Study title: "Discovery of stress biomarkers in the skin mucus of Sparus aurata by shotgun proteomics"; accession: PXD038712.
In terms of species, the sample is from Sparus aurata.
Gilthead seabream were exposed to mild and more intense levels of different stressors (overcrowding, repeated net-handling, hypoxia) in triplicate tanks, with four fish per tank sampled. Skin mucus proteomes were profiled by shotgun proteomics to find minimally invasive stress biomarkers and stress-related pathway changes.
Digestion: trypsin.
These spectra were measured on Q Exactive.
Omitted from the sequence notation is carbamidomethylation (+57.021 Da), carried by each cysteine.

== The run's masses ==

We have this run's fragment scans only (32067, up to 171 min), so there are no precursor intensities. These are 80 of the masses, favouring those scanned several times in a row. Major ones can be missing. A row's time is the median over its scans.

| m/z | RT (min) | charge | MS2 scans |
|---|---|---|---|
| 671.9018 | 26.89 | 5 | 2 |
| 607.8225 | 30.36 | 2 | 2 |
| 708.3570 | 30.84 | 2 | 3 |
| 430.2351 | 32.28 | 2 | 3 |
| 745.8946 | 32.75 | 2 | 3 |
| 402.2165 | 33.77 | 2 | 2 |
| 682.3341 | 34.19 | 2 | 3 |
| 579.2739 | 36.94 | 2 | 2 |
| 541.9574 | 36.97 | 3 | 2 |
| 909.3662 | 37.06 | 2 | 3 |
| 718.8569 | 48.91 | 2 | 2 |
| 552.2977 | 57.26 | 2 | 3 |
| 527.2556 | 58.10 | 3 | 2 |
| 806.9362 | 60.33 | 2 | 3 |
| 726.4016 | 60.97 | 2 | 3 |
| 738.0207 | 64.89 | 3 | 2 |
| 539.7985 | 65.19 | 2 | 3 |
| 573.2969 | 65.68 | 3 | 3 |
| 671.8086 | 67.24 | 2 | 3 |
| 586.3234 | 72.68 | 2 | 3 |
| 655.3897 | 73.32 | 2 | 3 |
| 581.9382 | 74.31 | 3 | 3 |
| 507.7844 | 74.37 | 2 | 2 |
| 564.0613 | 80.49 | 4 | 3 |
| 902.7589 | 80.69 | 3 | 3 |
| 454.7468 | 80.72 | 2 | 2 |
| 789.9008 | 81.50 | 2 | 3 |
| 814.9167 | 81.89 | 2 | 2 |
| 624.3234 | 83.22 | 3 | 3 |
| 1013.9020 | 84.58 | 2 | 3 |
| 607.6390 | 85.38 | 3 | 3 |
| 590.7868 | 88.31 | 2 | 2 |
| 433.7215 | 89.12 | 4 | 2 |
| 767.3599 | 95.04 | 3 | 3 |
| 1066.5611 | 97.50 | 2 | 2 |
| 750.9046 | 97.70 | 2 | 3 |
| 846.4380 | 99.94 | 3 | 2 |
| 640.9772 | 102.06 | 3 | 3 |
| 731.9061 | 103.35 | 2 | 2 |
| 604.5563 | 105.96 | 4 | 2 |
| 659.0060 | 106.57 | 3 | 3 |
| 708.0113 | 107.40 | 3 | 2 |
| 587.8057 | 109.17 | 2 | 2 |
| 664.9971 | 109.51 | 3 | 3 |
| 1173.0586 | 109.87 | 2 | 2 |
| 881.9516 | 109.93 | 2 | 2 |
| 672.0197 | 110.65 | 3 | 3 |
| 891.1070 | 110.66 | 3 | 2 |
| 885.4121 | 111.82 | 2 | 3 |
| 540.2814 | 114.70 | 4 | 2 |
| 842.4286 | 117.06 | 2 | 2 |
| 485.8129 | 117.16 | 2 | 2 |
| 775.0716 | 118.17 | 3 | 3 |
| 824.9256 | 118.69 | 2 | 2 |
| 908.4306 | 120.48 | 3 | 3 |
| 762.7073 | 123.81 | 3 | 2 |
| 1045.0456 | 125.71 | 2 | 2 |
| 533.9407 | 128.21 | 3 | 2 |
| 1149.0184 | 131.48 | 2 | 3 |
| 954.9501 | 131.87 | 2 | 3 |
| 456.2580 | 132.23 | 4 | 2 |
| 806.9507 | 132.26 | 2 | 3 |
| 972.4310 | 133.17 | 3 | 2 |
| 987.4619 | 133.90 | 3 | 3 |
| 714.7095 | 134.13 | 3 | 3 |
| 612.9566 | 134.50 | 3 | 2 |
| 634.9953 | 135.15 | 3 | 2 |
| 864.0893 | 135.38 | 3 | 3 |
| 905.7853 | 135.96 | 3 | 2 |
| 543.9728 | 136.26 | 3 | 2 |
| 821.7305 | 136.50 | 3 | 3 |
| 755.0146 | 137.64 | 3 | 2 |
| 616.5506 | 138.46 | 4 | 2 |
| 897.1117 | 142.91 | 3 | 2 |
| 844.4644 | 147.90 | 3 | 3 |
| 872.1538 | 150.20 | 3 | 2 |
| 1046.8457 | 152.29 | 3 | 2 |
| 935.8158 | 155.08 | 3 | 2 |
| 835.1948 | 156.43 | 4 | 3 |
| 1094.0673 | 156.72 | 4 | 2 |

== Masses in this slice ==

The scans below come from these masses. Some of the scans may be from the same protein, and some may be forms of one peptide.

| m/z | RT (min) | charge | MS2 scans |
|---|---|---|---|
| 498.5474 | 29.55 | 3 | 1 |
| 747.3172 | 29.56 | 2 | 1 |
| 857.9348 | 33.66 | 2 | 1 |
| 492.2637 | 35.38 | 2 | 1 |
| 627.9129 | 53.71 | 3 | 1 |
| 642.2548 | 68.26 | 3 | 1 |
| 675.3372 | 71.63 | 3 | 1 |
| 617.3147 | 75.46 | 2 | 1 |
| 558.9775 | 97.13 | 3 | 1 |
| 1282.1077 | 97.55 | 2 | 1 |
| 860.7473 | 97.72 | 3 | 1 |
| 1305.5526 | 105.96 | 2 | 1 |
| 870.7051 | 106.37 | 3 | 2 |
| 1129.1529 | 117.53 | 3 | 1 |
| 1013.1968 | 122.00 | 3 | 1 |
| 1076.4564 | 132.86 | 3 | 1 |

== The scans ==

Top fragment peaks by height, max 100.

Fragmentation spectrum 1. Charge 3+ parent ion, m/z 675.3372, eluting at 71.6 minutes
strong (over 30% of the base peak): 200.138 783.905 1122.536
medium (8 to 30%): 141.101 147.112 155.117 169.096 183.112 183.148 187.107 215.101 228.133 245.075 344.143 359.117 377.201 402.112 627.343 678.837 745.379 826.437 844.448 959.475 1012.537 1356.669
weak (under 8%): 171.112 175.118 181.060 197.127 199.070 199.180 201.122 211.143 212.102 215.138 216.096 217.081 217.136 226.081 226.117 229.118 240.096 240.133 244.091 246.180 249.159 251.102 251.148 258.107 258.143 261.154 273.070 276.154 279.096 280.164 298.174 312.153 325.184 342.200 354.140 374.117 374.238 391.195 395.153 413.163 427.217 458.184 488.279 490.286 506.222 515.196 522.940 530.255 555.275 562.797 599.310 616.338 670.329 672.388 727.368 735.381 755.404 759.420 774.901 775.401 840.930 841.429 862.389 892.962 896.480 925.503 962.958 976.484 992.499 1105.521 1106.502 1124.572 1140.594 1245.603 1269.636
Interpreted peaks: 147.112 -> y1 +K | 276.154 -> y2 +E | 377.201 -> y3 +T | 490.286 -> y4 +I | 627.343 -> y5 +H | 755.404 -> y6 +Q | 826.437 -> y7 +A | 925.503 -> y8 +V | 1012.537 -> y9 +S | 1140.594 -> y10 +Q | 1269.636 -> y11 +E | 1356.669 -> y12 +S | 678.837 -> y12^2 | 735.381 -> y13^2 +L | 783.905 -> y14^2 +P | 840.930 -> y15^2 +N | 962.958 -> y17^2 +DE | 215.101 -> b2 +VD | 344.143 -> b3 +E | 458.184 -> b4 +N | 258.143 -> y2-H2O | 670.329 -> y12-NH3^2 | 774.901 -> y14-H2O^2 | 187.107 -> a2 | 280.164 -> int. PLS-H2O | 298.174 -> int. PLS | 325.184 -> int. NPL | 359.117 -> int. DEN | 427.217 -> int. PLSE | 555.275 -> int. PLSEQ | 775.401 -> y14-H2O^2 M+1 | 841.429 -> y15^2 M+1
Assignment: VDENPLSEQSVAQHITEK - 0.99

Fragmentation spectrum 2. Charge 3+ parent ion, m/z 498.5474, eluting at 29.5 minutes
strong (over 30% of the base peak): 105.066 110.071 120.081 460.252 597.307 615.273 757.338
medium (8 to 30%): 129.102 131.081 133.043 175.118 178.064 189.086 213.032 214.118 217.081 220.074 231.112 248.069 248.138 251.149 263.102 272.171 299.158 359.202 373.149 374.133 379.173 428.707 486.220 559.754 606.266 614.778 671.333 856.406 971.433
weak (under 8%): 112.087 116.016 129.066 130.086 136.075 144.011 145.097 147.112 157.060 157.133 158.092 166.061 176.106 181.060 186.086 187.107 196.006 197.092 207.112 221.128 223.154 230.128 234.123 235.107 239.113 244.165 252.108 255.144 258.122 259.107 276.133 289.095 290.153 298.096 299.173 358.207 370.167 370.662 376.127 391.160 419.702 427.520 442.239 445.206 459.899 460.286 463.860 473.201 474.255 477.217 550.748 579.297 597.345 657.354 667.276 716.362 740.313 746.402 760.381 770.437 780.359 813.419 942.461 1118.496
Interpreted peaks: 175.118 -> y1 +R | 272.171 -> y2 +P | 359.202 -> y3 +S | 460.252 -> y4 +T | 597.307 -> y5 +H | 299.158 -> y5^2 | 757.338 -> y6 +C | 379.173 -> y6^2 | 856.406 -> y7 +V | 428.707 -> y7^2 | 971.433 -> y8 +D | 486.220 -> y8^2 | 1118.496 -> y9 +F | 559.754 -> y9^2 | 248.069 -> b2 +SC | 376.127 -> b3 +Q | 158.092 -> y1-NH3 | 255.144 -> y2-NH3 | 442.239 -> y4-H2O | 579.297 -> y5-H2O | 290.153 -> y5-H2O^2 | 740.313 -> y6-NH3 | 370.167 -> y6-H2O^2 | 370.662 -> y6-NH3^2 | 419.702 -> y7-H2O^2 | 477.217 -> y8-H2O^2 | 550.748 -> y9-H2O^2 | 614.778 -> y10-H2O^2 | 615.273 -> y10-NH3^2 | 220.074 -> a2 | 189.086 -> int. TS | 235.107 -> int. FD-CO | 239.113 -> int. HT | 248.138 -> int. QF-CO | 263.102 -> int. FD | 276.133 -> int. QF | 289.095 -> int. CQ | 298.096 -> int. CH | 391.160 -> int. QFD | 110.071 -> Imm-H | 112.087 -> Imm-R-NH3 | 120.081 -> Imm-F | 133.043 -> Imm-C(cam)
Assignment: SCQFDVCHTSPR - 0.99
Likely interfering peptide: LHNAIESEHTLAR, charge 3, m/z 497.60; its peaks: 251.149 -> b2 | 460.286 -> y4 | 597.345 -> y5 | 813.419 -> y7 | 942.461 -> y8

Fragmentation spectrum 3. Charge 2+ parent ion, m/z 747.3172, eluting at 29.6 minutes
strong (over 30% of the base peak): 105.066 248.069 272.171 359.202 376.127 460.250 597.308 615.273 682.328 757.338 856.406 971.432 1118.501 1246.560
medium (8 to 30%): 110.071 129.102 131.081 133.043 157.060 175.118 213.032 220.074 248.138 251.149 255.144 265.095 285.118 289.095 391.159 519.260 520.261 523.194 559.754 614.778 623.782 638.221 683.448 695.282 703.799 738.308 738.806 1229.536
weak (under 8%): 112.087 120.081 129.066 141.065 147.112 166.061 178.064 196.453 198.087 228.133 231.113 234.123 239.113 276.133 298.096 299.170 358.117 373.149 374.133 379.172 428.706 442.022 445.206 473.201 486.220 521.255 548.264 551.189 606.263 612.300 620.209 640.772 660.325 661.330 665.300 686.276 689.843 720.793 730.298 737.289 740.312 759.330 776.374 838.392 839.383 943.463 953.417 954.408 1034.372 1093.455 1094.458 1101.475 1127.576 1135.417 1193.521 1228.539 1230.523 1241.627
Same neutral mass as scan 2, in a different charge state and at about the same time. Recurring here: scan 2's y6, y6^2, y7, y7^2, y8, y8^2, y9 and y9^2.
Interpreted peaks: 175.118 -> y1 +R | 272.171 -> y2 +P | 359.202 -> y3 +S | 460.250 -> y4 +T | 597.308 -> y5 +H | 757.338 -> y6 +C | 379.172 -> y6^2 | 856.406 -> y7 +V | 428.706 -> y7^2 | 971.432 -> y8 +D | 486.220 -> y8^2 | 1118.501 -> y9 +F | 559.754 -> y9^2 | 1246.560 -> y10 +Q | 623.782 -> y10^2 | 703.799 -> y11^2 +C | 248.069 -> b2 +SC | 376.127 -> b3 +Q | 523.194 -> b4 +F | 638.221 -> b5 +D | 737.289 -> b6 +V | 1034.372 -> b8 +CH | 1135.417 -> b9 +T | 255.144 -> y2-NH3 | 740.312 -> y6-NH3 | 838.392 -> y7-H2O | 839.383 -> y7-NH3 | 953.417 -> y8-H2O | 954.408 -> y8-NH3 | 1101.475 -> y9-NH3 | 1228.539 -> y10-H2O | 1229.536 -> y10-NH3 | 614.778 -> y10-H2O^2 | 615.273 -> y10-NH3^2 | 695.282 -> y11-NH3^2 | 358.117 -> b3-H2O | 620.209 -> b5-H2O | 220.074 -> a2 | 738.308 -> precursor-H2O^2 | 738.806 -> precursor-NH3^2 | 239.113 -> int. HT | 248.138 -> int. QF-CO | 276.133 -> int. QF | 289.095 -> int. CQ | 298.096 -> int. CH | 391.159 -> int. QFD | 551.189 -> int. CQFD | 110.071 -> Imm-H | 112.087 -> Imm-R-NH3 | 120.081 -> Imm-F | 133.043 -> Imm-C(cam)
Assignment: SCQFDVCHTSPR - 0.99

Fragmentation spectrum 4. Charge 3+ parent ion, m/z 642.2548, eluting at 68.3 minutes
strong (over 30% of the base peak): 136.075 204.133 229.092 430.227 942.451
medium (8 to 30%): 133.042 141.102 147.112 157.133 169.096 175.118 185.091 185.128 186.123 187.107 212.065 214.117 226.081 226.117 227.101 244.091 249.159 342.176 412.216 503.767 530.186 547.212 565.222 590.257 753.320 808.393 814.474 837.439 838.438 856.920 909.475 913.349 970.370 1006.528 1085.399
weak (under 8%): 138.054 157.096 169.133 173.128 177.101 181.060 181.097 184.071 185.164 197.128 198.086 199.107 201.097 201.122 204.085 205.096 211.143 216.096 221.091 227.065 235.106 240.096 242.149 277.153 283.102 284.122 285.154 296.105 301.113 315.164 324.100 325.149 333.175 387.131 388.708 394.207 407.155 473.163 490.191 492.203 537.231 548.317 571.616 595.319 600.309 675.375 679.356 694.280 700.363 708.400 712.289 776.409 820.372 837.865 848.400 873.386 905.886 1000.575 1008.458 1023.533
Interpreted peaks: 147.112 -> y1 +K | 204.133 -> y2 +G | 333.175 -> y3 +E | 430.227 -> y4 +P | 590.257 -> y5 +C | 753.320 -> y6 +Y | 913.349 -> y7 +C | 970.370 -> y8 +G | 1085.399 -> y9 +D | 244.091 -> b2 +QD | 407.155 -> b3 +Y | 565.222 -> b5 +TG | 712.289 -> b6 +F | 186.123 -> y2-H2O | 187.107 -> y2-NH3 | 315.164 -> y3-H2O | 412.216 -> y4-H2O | 226.081 -> b2-H2O | 227.065 -> b2-NH3 | 490.191 -> b4-H2O | 547.212 -> b5-H2O | 694.280 -> b6-H2O | 216.096 -> a2 | 537.231 -> a5 | 284.122 -> int. PEG | 301.113 -> int. QDG | 387.131 -> int. CPE | 133.042 -> Imm-C(cam) | 136.075 -> Imm-Y
Assignment: QDYTGFQDGCYCPEGK - 0.99
Likely interfering peptide: IYPAYSNSVLR, charge 2, m/z 641.84; its peaks: 175.118 -> y1 | 277.153 -> b2 | 675.375 -> y6 | 838.438 -> y7 | 909.475 -> y8 | 1006.528 -> y9

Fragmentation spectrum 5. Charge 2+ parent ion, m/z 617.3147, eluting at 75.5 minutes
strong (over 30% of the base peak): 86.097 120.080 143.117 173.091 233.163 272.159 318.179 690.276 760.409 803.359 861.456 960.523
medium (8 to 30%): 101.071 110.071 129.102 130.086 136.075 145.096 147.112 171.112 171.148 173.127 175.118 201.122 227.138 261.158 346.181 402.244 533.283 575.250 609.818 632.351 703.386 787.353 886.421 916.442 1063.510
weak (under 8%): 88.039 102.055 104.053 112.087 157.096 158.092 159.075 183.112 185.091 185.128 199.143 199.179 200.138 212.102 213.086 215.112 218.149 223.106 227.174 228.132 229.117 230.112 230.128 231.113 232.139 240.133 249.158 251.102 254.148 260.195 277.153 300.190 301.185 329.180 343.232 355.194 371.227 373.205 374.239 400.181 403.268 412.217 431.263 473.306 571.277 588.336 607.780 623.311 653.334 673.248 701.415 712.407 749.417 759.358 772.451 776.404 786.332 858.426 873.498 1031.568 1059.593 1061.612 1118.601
Interpreted peaks: 175.118 -> y1 +R | 346.181 -> y3 +GN | 575.250 -> y5 +ND | 690.276 -> y6 +D | 803.359 -> y7 +L | 916.442 -> y8 +I | 1063.510 -> y9 +F | 171.112 -> b2 +AV | 318.179 -> b3 +F | 431.263 -> b4 +I | 158.092 -> y1-NH3 | 673.248 -> y6-NH3 | 786.332 -> y7-NH3 | 143.117 -> a2 | 403.268 -> a4 | 374.239 -> int. FIL | 473.306 -> int. VFIL | 86.097 -> Imm-L/I | 88.039 -> Imm-D | 112.087 -> Imm-R-NH3 | 120.080 -> Imm-F
Assignment: AVFILDNDGNR - 0.98
Likely interfering peptide: TAVVTGAVMGIGR, charge 2, m/z 616.35; its peaks: 173.091 -> b2 | 232.139 -> y2 | 272.159 -> b3 | 371.227 -> b4 | 402.244 -> y4 | 533.283 -> y5 | 632.351 -> y6 | 703.386 -> y7 | 760.409 -> y8 | 861.456 -> y9 | 960.523 -> y10 | 1059.593 -> y11

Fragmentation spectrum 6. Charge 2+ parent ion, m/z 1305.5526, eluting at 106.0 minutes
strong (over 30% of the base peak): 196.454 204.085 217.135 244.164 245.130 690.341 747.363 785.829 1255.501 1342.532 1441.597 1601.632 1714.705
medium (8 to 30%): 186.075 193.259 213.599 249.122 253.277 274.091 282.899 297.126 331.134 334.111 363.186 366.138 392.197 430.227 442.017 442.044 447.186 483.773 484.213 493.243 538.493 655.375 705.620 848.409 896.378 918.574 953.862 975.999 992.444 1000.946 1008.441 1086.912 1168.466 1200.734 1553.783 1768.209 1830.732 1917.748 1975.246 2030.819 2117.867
Interpreted peaks: 244.164 -> y2 +PK | 430.227 -> y4 +GE | 690.341 -> y6 +PY | 747.363 -> y7 +G | 848.409 -> y8 +T | 1008.441 -> y9 +C | 1168.466 -> y10 +C | 1255.501 -> y11 +S | 1342.532 -> y12 +S | 1441.597 -> y13 +V | 1601.632 -> y14 +C | 1714.705 -> y15 +I | 2030.819 -> y18 +NSD | 245.130 -> b2 +ML | 392.197 -> b3 +F | 493.243 -> b4 +T | 896.378 -> b8 | 217.135 -> a2 | 249.122 -> int. FT | 447.186 -> int. PYGE
Assignment: MLFTSNSDICVSSCCTGPYGEPK - 0.99

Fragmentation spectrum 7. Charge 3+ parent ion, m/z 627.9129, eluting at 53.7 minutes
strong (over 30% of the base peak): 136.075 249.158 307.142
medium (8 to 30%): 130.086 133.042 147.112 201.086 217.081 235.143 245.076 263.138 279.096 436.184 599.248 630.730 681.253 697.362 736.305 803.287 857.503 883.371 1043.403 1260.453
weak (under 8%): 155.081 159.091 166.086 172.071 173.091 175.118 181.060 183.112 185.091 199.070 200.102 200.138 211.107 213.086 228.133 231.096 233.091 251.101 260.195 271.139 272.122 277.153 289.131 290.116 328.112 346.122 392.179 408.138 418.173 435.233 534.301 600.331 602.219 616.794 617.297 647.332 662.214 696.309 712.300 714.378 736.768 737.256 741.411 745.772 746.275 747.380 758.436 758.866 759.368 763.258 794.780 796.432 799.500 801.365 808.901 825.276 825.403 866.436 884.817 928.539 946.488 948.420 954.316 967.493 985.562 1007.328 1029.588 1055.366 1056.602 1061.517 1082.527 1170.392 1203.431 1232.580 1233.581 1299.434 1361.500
Interpreted peaks: 147.112 -> y1 +K | 307.142 -> y2 +C | 436.184 -> y3 +E | 599.248 -> y4 +Y | 736.305 -> y5 +H | 883.371 -> y6 +F | 1043.403 -> y7 +C | 1203.431 -> y8 +C | 602.219 -> y8^2 | 1260.453 -> y9 +G | 630.730 -> y9^2 | 1361.500 -> y10 +T | 681.253 -> y10^2 | 745.772 -> y11^2 +E | 803.287 -> y12^2 +D | 884.817 -> y13^2 +Y | 277.153 -> b2 +IY | 392.179 -> b3 +D | 130.086 -> y1-NH3 | 289.131 -> y2-H2O | 290.116 -> y2-NH3 | 418.173 -> y3-H2O | 736.768 -> y11-H2O^2 | 737.256 -> y11-NH3^2 | 794.780 -> y12-NH3^2 | 249.158 -> a2 | 213.086 -> int. ET-H2O | 217.081 -> int. DE-CO | 231.096 -> int. ET | 245.076 -> int. DE | 251.101 -> int. YD-CO | 279.096 -> int. YD | 328.112 -> int. DET-H2O | 346.122 -> int. DET | 408.138 -> int. YDE | 133.042 -> Imm-C(cam) | 136.075 -> Imm-Y | 746.275 -> y11^2 M+1
Assignment: IYDETGCCFHYECK - 0.99

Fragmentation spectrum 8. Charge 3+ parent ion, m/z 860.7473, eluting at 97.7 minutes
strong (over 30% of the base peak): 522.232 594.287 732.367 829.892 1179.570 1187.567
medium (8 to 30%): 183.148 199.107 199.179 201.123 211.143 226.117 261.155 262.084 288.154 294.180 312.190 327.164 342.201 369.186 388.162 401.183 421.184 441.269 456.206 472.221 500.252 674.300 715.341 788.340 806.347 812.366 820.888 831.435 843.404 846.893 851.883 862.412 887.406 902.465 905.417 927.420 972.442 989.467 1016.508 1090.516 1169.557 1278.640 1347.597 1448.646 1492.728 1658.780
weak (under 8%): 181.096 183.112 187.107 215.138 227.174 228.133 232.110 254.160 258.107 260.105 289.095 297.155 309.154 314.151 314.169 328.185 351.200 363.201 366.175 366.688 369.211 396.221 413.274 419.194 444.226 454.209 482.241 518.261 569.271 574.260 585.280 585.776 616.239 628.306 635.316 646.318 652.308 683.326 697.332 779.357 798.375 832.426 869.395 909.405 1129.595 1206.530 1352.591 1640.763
Interpreted peaks: 261.155 -> y2 +NK | 421.184 -> y3 +C | 522.232 -> y4 +T | 635.316 -> y5 +I | 732.367 -> y6 +P | 366.688 -> y6^2 | 989.467 -> y8 +QE | 1090.516 -> y9 +T | 1187.567 -> y10 +P | 594.287 -> y10^2 | 1347.597 -> y11 +C | 674.300 -> y11^2 | 1448.646 -> y12 +T | 201.123 -> b2 +VT | 419.194 -> b4 +MS | 518.261 -> b5 +V | 646.318 -> b6 +Q | 806.347 -> b7 +C | 905.417 -> b8 +V | 309.154 -> y5-H2O^2 | 715.341 -> y6-NH3 | 843.404 -> y7-H2O | 972.442 -> y8-NH3 | 1169.557 -> y10-H2O | 585.280 -> y10-H2O^2 | 585.776 -> y10-NH3^2 | 183.112 -> b2-H2O | 314.151 -> b3-H2O | 401.183 -> b4-H2O | 500.252 -> b5-H2O | 628.306 -> b6-H2O | 788.340 -> b7-H2O | 887.406 -> b8-H2O | 181.096 -> int. PT-H2O | 183.148 -> int. PI-CO | 187.107 -> int. SV | 199.107 -> int. PT | 211.143 -> int. PI | 215.138 -> int. LT | 228.133 -> int. VQ | 232.110 -> int. CV-CO | 258.107 -> int. QE | 260.105 -> int. CV | 262.084 -> int. TC | 289.095 -> int. QC | 294.180 -> int. PIT-H2O | 312.190 -> int. PIT | 327.164 -> int. PTQ | 328.185 -> int. P(ox)LT | 388.162 -> int. VQC | 456.206 -> int. PTQE | 472.221 -> int. LTCP
Assignment: VTMSVQCVP(ox)LTCPTQEPITCNK at M+1 - 0.90

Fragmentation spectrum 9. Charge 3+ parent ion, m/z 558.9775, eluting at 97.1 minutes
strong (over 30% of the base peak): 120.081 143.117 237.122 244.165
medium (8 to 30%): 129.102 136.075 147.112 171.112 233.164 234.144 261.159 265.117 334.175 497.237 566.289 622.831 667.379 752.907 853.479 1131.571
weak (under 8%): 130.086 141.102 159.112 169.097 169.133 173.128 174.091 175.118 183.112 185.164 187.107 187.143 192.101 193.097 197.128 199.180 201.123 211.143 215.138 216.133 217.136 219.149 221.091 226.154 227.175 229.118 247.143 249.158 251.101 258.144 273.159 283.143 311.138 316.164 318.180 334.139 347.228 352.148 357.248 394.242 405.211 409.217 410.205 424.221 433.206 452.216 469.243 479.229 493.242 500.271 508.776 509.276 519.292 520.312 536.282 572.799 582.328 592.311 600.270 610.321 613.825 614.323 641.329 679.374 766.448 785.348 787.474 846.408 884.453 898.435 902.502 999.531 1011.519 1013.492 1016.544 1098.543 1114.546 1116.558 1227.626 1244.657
Against scan 5, the neutral mass is about 441.30 Da heavier. Recurring here: that scan's b2 and b3. Moved by the same mass: scan 5's y3 to 787.474 (y7 here), y5 to 1016.544 (y9 here), y6 to 1131.571 (y10 here), y7 to 1244.657 (y11 here).
Interpreted peaks: 147.112 -> y1 +K | 234.144 -> y2 +S | 347.228 -> y3 +L | 787.474 -> y7 | 394.242 -> y7^2 | 902.502 -> y8 +D | 1016.544 -> y9 +N | 508.776 -> y9^2 | 1131.571 -> y10 +D | 566.289 -> y10^2 | 1244.657 -> y11 +L | 622.831 -> y11^2 | 679.374 -> y12^2 +I | 752.907 -> y13^2 +F | 171.112 -> b2 +AV | 318.180 -> b3 +F | 129.102 -> y1-H2O | 130.086 -> y1-NH3 | 216.133 -> y2-H2O | 1114.546 -> y10-NH3 | 1227.626 -> y11-NH3 | 613.825 -> y11-H2O^2 | 614.323 -> y11-NH3^2 | 143.117 -> a2 | 120.081 -> Imm-F | 509.276 -> y9^2 M+1
Assignment: AVFILDNDGNRLLSK - 0.99

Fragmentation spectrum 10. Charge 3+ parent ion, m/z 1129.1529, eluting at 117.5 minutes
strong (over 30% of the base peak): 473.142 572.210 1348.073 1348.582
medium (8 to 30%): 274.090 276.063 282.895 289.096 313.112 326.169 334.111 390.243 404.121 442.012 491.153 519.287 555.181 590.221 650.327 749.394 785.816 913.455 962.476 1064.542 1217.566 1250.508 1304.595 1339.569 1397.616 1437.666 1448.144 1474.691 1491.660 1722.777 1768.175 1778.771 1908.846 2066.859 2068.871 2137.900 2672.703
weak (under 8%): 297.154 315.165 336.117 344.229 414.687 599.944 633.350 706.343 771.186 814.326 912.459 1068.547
Interpreted peaks: 390.243 -> y3 +SKR | 519.287 -> y4 +E | 650.327 -> y5 +M | 749.394 -> y6 +V | 912.459 -> y7 +Y | 1217.566 -> y10 +SSM | 1304.595 -> y11 +S | 1474.691 -> y13 +GL | 1778.771 -> y16 +GSC | 2066.859 -> y18 +CQ | 2137.900 -> y19 +A | 1348.073 -> y24^2 | 1397.616 -> y25^2 +V | 276.063 -> b2 +DC | 404.121 -> b3 +Q | 491.153 -> b4 +S | 590.221 -> b5 +V | 1339.569 -> y24-NH3^2 | 473.142 -> b4-H2O | 572.210 -> b5-H2O | 289.096 -> int. CQ | 297.154 -> int. QSV-H2O | 315.165 -> int. QSV | 326.169 -> int. PVE | 913.455 -> y7 M+1 | 1348.582 -> y24^2 M+1
Assignment: DCQSVVPVEMTACQGSCGLSSSMYVMESKR at M+2 - 0.98

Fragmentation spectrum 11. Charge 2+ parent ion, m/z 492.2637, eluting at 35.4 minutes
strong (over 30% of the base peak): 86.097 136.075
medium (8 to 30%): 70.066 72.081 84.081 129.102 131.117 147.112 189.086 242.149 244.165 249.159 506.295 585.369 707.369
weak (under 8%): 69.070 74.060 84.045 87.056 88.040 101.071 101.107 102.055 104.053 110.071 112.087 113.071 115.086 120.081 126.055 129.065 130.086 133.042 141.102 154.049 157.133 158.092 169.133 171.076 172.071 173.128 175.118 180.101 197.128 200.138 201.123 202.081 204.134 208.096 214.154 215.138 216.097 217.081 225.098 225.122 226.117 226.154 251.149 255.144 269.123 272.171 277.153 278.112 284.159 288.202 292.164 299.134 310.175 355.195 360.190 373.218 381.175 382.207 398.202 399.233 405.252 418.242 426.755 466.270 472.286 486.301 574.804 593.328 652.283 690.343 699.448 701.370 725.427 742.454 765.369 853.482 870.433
Interpreted peaks: 147.112 -> y1 +K | 310.175 -> y2 +Y | 506.295 -> y4 +PV | 593.328 -> y5 +S | 707.369 -> y6 +N | 870.433 -> y7 +Y | 277.153 -> b2 +LY | 129.102 -> y1-H2O | 130.086 -> y1-NH3 | 292.164 -> y2-H2O | 690.343 -> y6-NH3 | 249.159 -> a2 | 169.133 -> int. PV-CO | 197.128 -> int. PV | 202.081 -> int. NS | 278.112 -> int. YN | 284.159 -> int. SPV | 299.134 -> int. NSP | 360.190 -> int. PVY | 398.202 -> int. NSPV | 70.066 -> Imm-P | 72.081 -> Imm-V | 84.081 -> Imm-K-NH3 | 86.097 -> Imm-L/I | 87.056 -> Imm-N | 101.107 -> Imm-K | 136.075 -> Imm-Y
Assignment: LYNSPVYK - 0.99

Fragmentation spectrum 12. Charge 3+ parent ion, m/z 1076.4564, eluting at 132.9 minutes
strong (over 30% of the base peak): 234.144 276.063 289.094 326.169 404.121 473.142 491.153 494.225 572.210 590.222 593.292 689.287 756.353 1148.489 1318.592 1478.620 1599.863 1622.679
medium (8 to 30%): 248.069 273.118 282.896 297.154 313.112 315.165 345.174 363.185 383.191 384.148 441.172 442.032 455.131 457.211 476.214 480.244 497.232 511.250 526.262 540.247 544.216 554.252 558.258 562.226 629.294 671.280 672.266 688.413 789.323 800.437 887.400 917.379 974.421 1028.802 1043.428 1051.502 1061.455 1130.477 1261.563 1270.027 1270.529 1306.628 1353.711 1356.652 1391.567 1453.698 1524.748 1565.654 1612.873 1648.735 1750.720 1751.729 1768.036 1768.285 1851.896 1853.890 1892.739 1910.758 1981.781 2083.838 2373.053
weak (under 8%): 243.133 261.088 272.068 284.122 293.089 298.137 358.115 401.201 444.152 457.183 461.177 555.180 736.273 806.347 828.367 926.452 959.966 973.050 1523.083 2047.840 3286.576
Interpreted peaks: 234.144 -> y2 +SK | 363.185 -> y3 +E | 494.225 -> y4 +M | 593.292 -> y5 +V | 756.353 -> y6 +Y | 887.400 -> y7 +M | 974.421 -> y8 +S | 1061.455 -> y9 +S | 1148.489 -> y10 +S | 1261.563 -> y11 +L | 1318.592 -> y12 +G | 1478.620 -> y13 +C | 1565.654 -> y14 +S | 1622.679 -> y15 +G | 1750.720 -> y16 +Q | 1910.758 -> y17 +C | 1981.781 -> y18 +A | 1270.027 -> y23^2 | 276.063 -> b2 +DC | 404.121 -> b3 +Q | 491.153 -> b4 +S | 590.222 -> b5 +V | 689.287 -> b6 +V | 345.174 -> y3-H2O | 476.214 -> y4-H2O | 1130.477 -> y10-H2O | 473.142 -> b4-H2O | 572.210 -> b5-H2O | 671.280 -> b6-H2O | 672.266 -> b6-NH3 | 248.069 -> a2 | 562.226 -> a5 | 261.088 -> int. EM | 273.118 -> int. QGS | 289.094 -> int. CQ | 297.154 -> int. QSV-H2O | 315.165 -> int. QSV | 326.169 -> int. PVE | 457.211 -> int. PVEM | 461.177 -> int. TACQ | 558.258 -> int. PVEMT | 629.294 -> int. PVEMTA | 1270.529 -> y23^2 M+1 | 1751.729 -> y16 M+1
Assignment: DCQSVVPVEMTACQGSCGLSSSMYVMESK - 0.99

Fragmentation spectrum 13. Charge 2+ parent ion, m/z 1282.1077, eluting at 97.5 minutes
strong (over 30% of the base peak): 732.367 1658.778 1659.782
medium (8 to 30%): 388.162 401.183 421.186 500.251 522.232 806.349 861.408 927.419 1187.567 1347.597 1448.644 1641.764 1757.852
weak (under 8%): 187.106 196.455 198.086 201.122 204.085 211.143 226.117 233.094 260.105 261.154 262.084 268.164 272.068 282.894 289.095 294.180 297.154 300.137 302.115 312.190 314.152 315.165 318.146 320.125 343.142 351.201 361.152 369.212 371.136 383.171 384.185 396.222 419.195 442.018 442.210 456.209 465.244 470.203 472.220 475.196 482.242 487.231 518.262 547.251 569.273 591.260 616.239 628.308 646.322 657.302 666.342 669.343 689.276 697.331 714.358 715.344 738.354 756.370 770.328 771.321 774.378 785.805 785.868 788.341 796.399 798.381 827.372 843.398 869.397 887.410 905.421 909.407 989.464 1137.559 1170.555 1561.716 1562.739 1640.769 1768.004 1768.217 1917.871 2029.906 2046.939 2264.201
Interpreted peaks: 261.154 -> y2 +NK | 421.186 -> y3 +C | 522.232 -> y4 +T | 732.367 -> y6 +PI | 861.408 -> y7 +E | 989.464 -> y8 +Q | 1187.567 -> y10 +PT | 1347.597 -> y11 +C | 1448.644 -> y12 +T | 1561.716 -> y13 +L | 1658.778 -> y14 +P | 1757.852 -> y15 +V | 1917.871 -> y16 +C | 201.122 -> b2 +VT | 419.195 -> b4 +MS | 518.262 -> b5 +V | 646.322 -> b6 +Q | 806.349 -> b7 +C | 905.421 -> b8 +V | 714.358 -> y6-H2O | 715.344 -> y6-NH3 | 843.398 -> y7-H2O | 1640.769 -> y14-H2O | 1641.764 -> y14-NH3 | 314.152 -> b3-H2O | 401.183 -> b4-H2O | 500.251 -> b5-H2O | 628.308 -> b6-H2O | 788.341 -> b7-H2O | 887.410 -> b8-H2O | 187.106 -> int. SV | 211.143 -> int. PL | 233.094 -> int. TM | 260.105 -> int. CV | 262.084 -> int. TC | 289.095 -> int. QC | 294.180 -> int. PLT-H2O | 297.154 -> int. SVQ-H2O | 300.137 -> int. MSV-H2O | 302.115 -> int. TMS-H2O | 312.190 -> int. PLT | 315.165 -> int. SVQ | 318.146 -> int. MSV | 320.125 -> int. TMS | 388.162 -> int. VQC | 456.209 -> int. PTQE | 472.220 -> int. PLTC | 475.196 -> int. SVQC | 487.231 -> int. VQCV | 569.273 -> int. PLTCP | 666.342 -> int. PTQEPI | 1659.782 -> y14 M+1
Assignment: VTMSVQCVPLTCPTQEPITCNK - 0.99

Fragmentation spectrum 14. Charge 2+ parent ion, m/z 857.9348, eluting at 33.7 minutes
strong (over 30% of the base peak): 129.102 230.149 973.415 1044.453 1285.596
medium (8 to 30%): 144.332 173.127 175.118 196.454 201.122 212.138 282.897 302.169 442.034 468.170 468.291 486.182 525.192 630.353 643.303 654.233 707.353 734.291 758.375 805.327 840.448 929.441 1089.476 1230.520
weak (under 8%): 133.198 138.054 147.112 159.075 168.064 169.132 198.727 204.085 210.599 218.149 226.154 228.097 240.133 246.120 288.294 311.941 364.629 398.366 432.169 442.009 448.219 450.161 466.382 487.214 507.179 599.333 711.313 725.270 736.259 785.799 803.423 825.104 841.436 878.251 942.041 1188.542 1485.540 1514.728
Interpreted peaks: 175.118 -> y1 +R | 468.291 -> y4 +PPV | 599.333 -> y5 +M | 929.441 -> y8 +ENS | 1089.476 -> y9 +C | 1188.542 -> y10 +V | 1285.596 -> y11 +P | 643.303 -> y11^2 | 707.353 -> y12^2 +K | 1514.728 -> y13 +T | 201.122 -> b2 +TV | 302.169 -> b3 +T | 173.127 -> a2
Assignment: TVTKPVCENSMPPVR - 0.99

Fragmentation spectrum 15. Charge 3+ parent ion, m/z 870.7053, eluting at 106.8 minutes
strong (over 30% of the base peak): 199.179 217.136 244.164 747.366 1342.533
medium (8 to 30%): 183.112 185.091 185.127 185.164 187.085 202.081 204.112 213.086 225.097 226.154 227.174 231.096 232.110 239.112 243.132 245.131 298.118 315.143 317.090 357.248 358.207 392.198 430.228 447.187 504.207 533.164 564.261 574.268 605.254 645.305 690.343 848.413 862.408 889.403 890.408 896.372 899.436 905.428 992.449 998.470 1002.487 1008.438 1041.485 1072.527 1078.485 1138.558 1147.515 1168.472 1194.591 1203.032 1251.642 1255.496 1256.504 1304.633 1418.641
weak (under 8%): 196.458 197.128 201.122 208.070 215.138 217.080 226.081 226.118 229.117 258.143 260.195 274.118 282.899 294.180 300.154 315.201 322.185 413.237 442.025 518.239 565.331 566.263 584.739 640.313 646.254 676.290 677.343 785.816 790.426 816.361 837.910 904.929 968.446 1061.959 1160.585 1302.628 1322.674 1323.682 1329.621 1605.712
Same neutral mass as scan 6, in a different charge state. Shared peaks include that scan's y4, y6, y7, y8, y9, y10, y11 and y12.
Interpreted peaks: 244.164 -> y2 +PK | 430.228 -> y4 +GE | 690.343 -> y6 +PY | 747.366 -> y7 +G | 848.413 -> y8 +T | 1008.438 -> y9 +C | 1168.472 -> y10 +C | 584.739 -> y10^2 | 1255.496 -> y11 +S | 1342.533 -> y12 +S | 245.131 -> b2 +ML | 392.198 -> b3 +F | 896.372 -> b8 | 226.154 -> y2-H2O | 217.136 -> a2 | 447.187 -> int. PYGE | 1256.504 -> y11 M+1
Assignment: MLFTSNSDICVSSCCTGPYGEPK - 0.99

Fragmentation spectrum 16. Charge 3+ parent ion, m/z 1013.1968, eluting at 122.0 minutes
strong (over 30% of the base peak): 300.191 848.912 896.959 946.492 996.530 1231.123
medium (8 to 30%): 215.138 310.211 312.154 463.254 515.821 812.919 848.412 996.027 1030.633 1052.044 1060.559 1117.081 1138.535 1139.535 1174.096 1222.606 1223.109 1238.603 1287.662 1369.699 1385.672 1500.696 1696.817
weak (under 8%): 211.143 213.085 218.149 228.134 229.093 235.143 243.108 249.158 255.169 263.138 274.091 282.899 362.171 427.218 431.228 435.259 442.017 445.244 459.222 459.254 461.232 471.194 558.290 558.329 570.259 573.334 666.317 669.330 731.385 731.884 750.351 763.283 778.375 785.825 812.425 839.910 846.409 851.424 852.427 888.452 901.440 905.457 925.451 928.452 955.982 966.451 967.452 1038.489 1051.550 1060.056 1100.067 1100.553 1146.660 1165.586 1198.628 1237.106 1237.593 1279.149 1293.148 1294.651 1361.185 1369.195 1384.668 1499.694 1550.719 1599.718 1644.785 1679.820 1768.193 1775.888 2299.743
Interpreted peaks: 1030.633 -> y9 | 515.821 -> y9^2 | 573.334 -> y10^2 +D | 731.385 -> y13^2 +SND | 812.919 -> y14^2 +Y | 896.959 -> y16^2 +PA | 946.492 -> y17^2 +V | 996.027 -> y18^2 +V | 1060.056 -> y19^2 +Q | 1117.081 -> y20^2 +N | 1174.096 -> y21^2 +N | 1231.123 -> y22^2 +N | 1287.662 -> y23^2 +I | 1369.195 -> y24^2 +Y | 300.191 -> b3 +SLV | 463.254 -> b4 +Y | 1775.888 -> y16-NH3 | 888.452 -> y16-NH3^2 | 1051.550 -> y19-NH3^2 | 1165.586 -> y21-NH3^2 | 1222.606 -> y22-NH3^2 | 1279.149 -> y23-NH3^2 | 445.244 -> b4-H2O | 558.329 -> b5-H2O | 901.440 -> b8-NH3 | 1237.106 -> b22-NH3^2 | 435.259 -> a4 | 215.138 -> int. IT | 228.134 -> int. IN | 229.093 -> int. NN | 235.143 -> int. VY-CO | 243.108 -> int. NQ | 263.138 -> int. VY | 431.228 -> int. VPAY | 471.194 -> int. NNNQ | 731.884 -> y13^2 M+1 | 996.530 -> y18^2 M+1 | 1052.044 -> y19-NH3^2 M+1 | 1060.559 -> y19^2 M+1 | 1223.109 -> y22-NH3^2 M+1 | 1369.699 -> y24^2 M+1
Assignment: SLVYINNNQVVPAYSNDDLRITTTGIR at M+1 - 0.99

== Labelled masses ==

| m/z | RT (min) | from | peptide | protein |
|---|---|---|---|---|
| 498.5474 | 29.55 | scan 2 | SCQFDVCHTSPR | Mucin-2-like (A0A671WQB2) |
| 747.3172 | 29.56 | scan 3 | SCQFDVCHTSPR | Mucin-2-like (A0A671WQB2) |
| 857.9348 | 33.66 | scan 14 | TVTKPVCENSMPPVR | Mucin-2-like (A0A671WQB2) |
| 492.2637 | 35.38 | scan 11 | LYNSPVYK | Uncharacterized protein (A0A671Y5V6) |
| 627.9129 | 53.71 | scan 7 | IYDETGCCFHYECK | Mucin-2-like (A0A671WQB2) |
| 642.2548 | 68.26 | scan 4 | QDYTGFQDGCYCPEGK | Mucin-2-like (A0A671WQB2) |
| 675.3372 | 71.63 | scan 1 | VDENPLSEQSVAQHITEK | COPZ2 |
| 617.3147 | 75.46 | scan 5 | AVFILDNDGNR | COPZ2 |
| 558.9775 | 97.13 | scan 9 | AVFILDNDGNRLLSK | COPZ2 |
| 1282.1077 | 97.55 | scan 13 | VTMSVQCVPLTCPTQEPITCNK | Mucin-2-like (A0A671WQB2) |
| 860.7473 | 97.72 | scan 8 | VTMSVQCVP(ox)LTCPTQEPITCNK at M+1 | Mucin-2-like (A0A671WQB2) |
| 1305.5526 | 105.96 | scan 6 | MLFTSNSDICVSSCCTGPYGEPK | Mucin-2-like (A0A671WQB2) |
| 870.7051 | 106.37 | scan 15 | MLFTSNSDICVSSCCTGPYGEPK | Mucin-2-like (A0A671WQB2) |
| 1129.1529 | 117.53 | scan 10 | DCQSVVPVEMTACQGSCGLSSSMYVMESKR at M+2 | Mucin-2-like (A0A671WQB2) |
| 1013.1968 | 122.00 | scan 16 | SLVYINNNQVVPAYSNDDLRITTTGIR at M+1 | Mucin-2-like (A0A671WQB2) |
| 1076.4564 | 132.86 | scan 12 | DCQSVVPVEMTACQGSCGLSSSMYVMESK | Mucin-2-like (A0A671WQB2) |

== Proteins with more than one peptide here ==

- Scans 1, 5 and 9: 3 peptides of Coatomer subunit zeta (COPZ2, A0A671U233). These scans cover residues 15-29 and 151-168 of its 189 residues.
- Scans 2, 3, 4, 6, 7, 8, 10, 12, 13, 14, 15 and 16: 9 peptides of Mucin-2-like (A0A671WQB2). These scans cover residues 2190-2218, 2299-2325, 2447-2458, 2524-2562, 2580-2601 and 2815-2844 of its 2935 residues.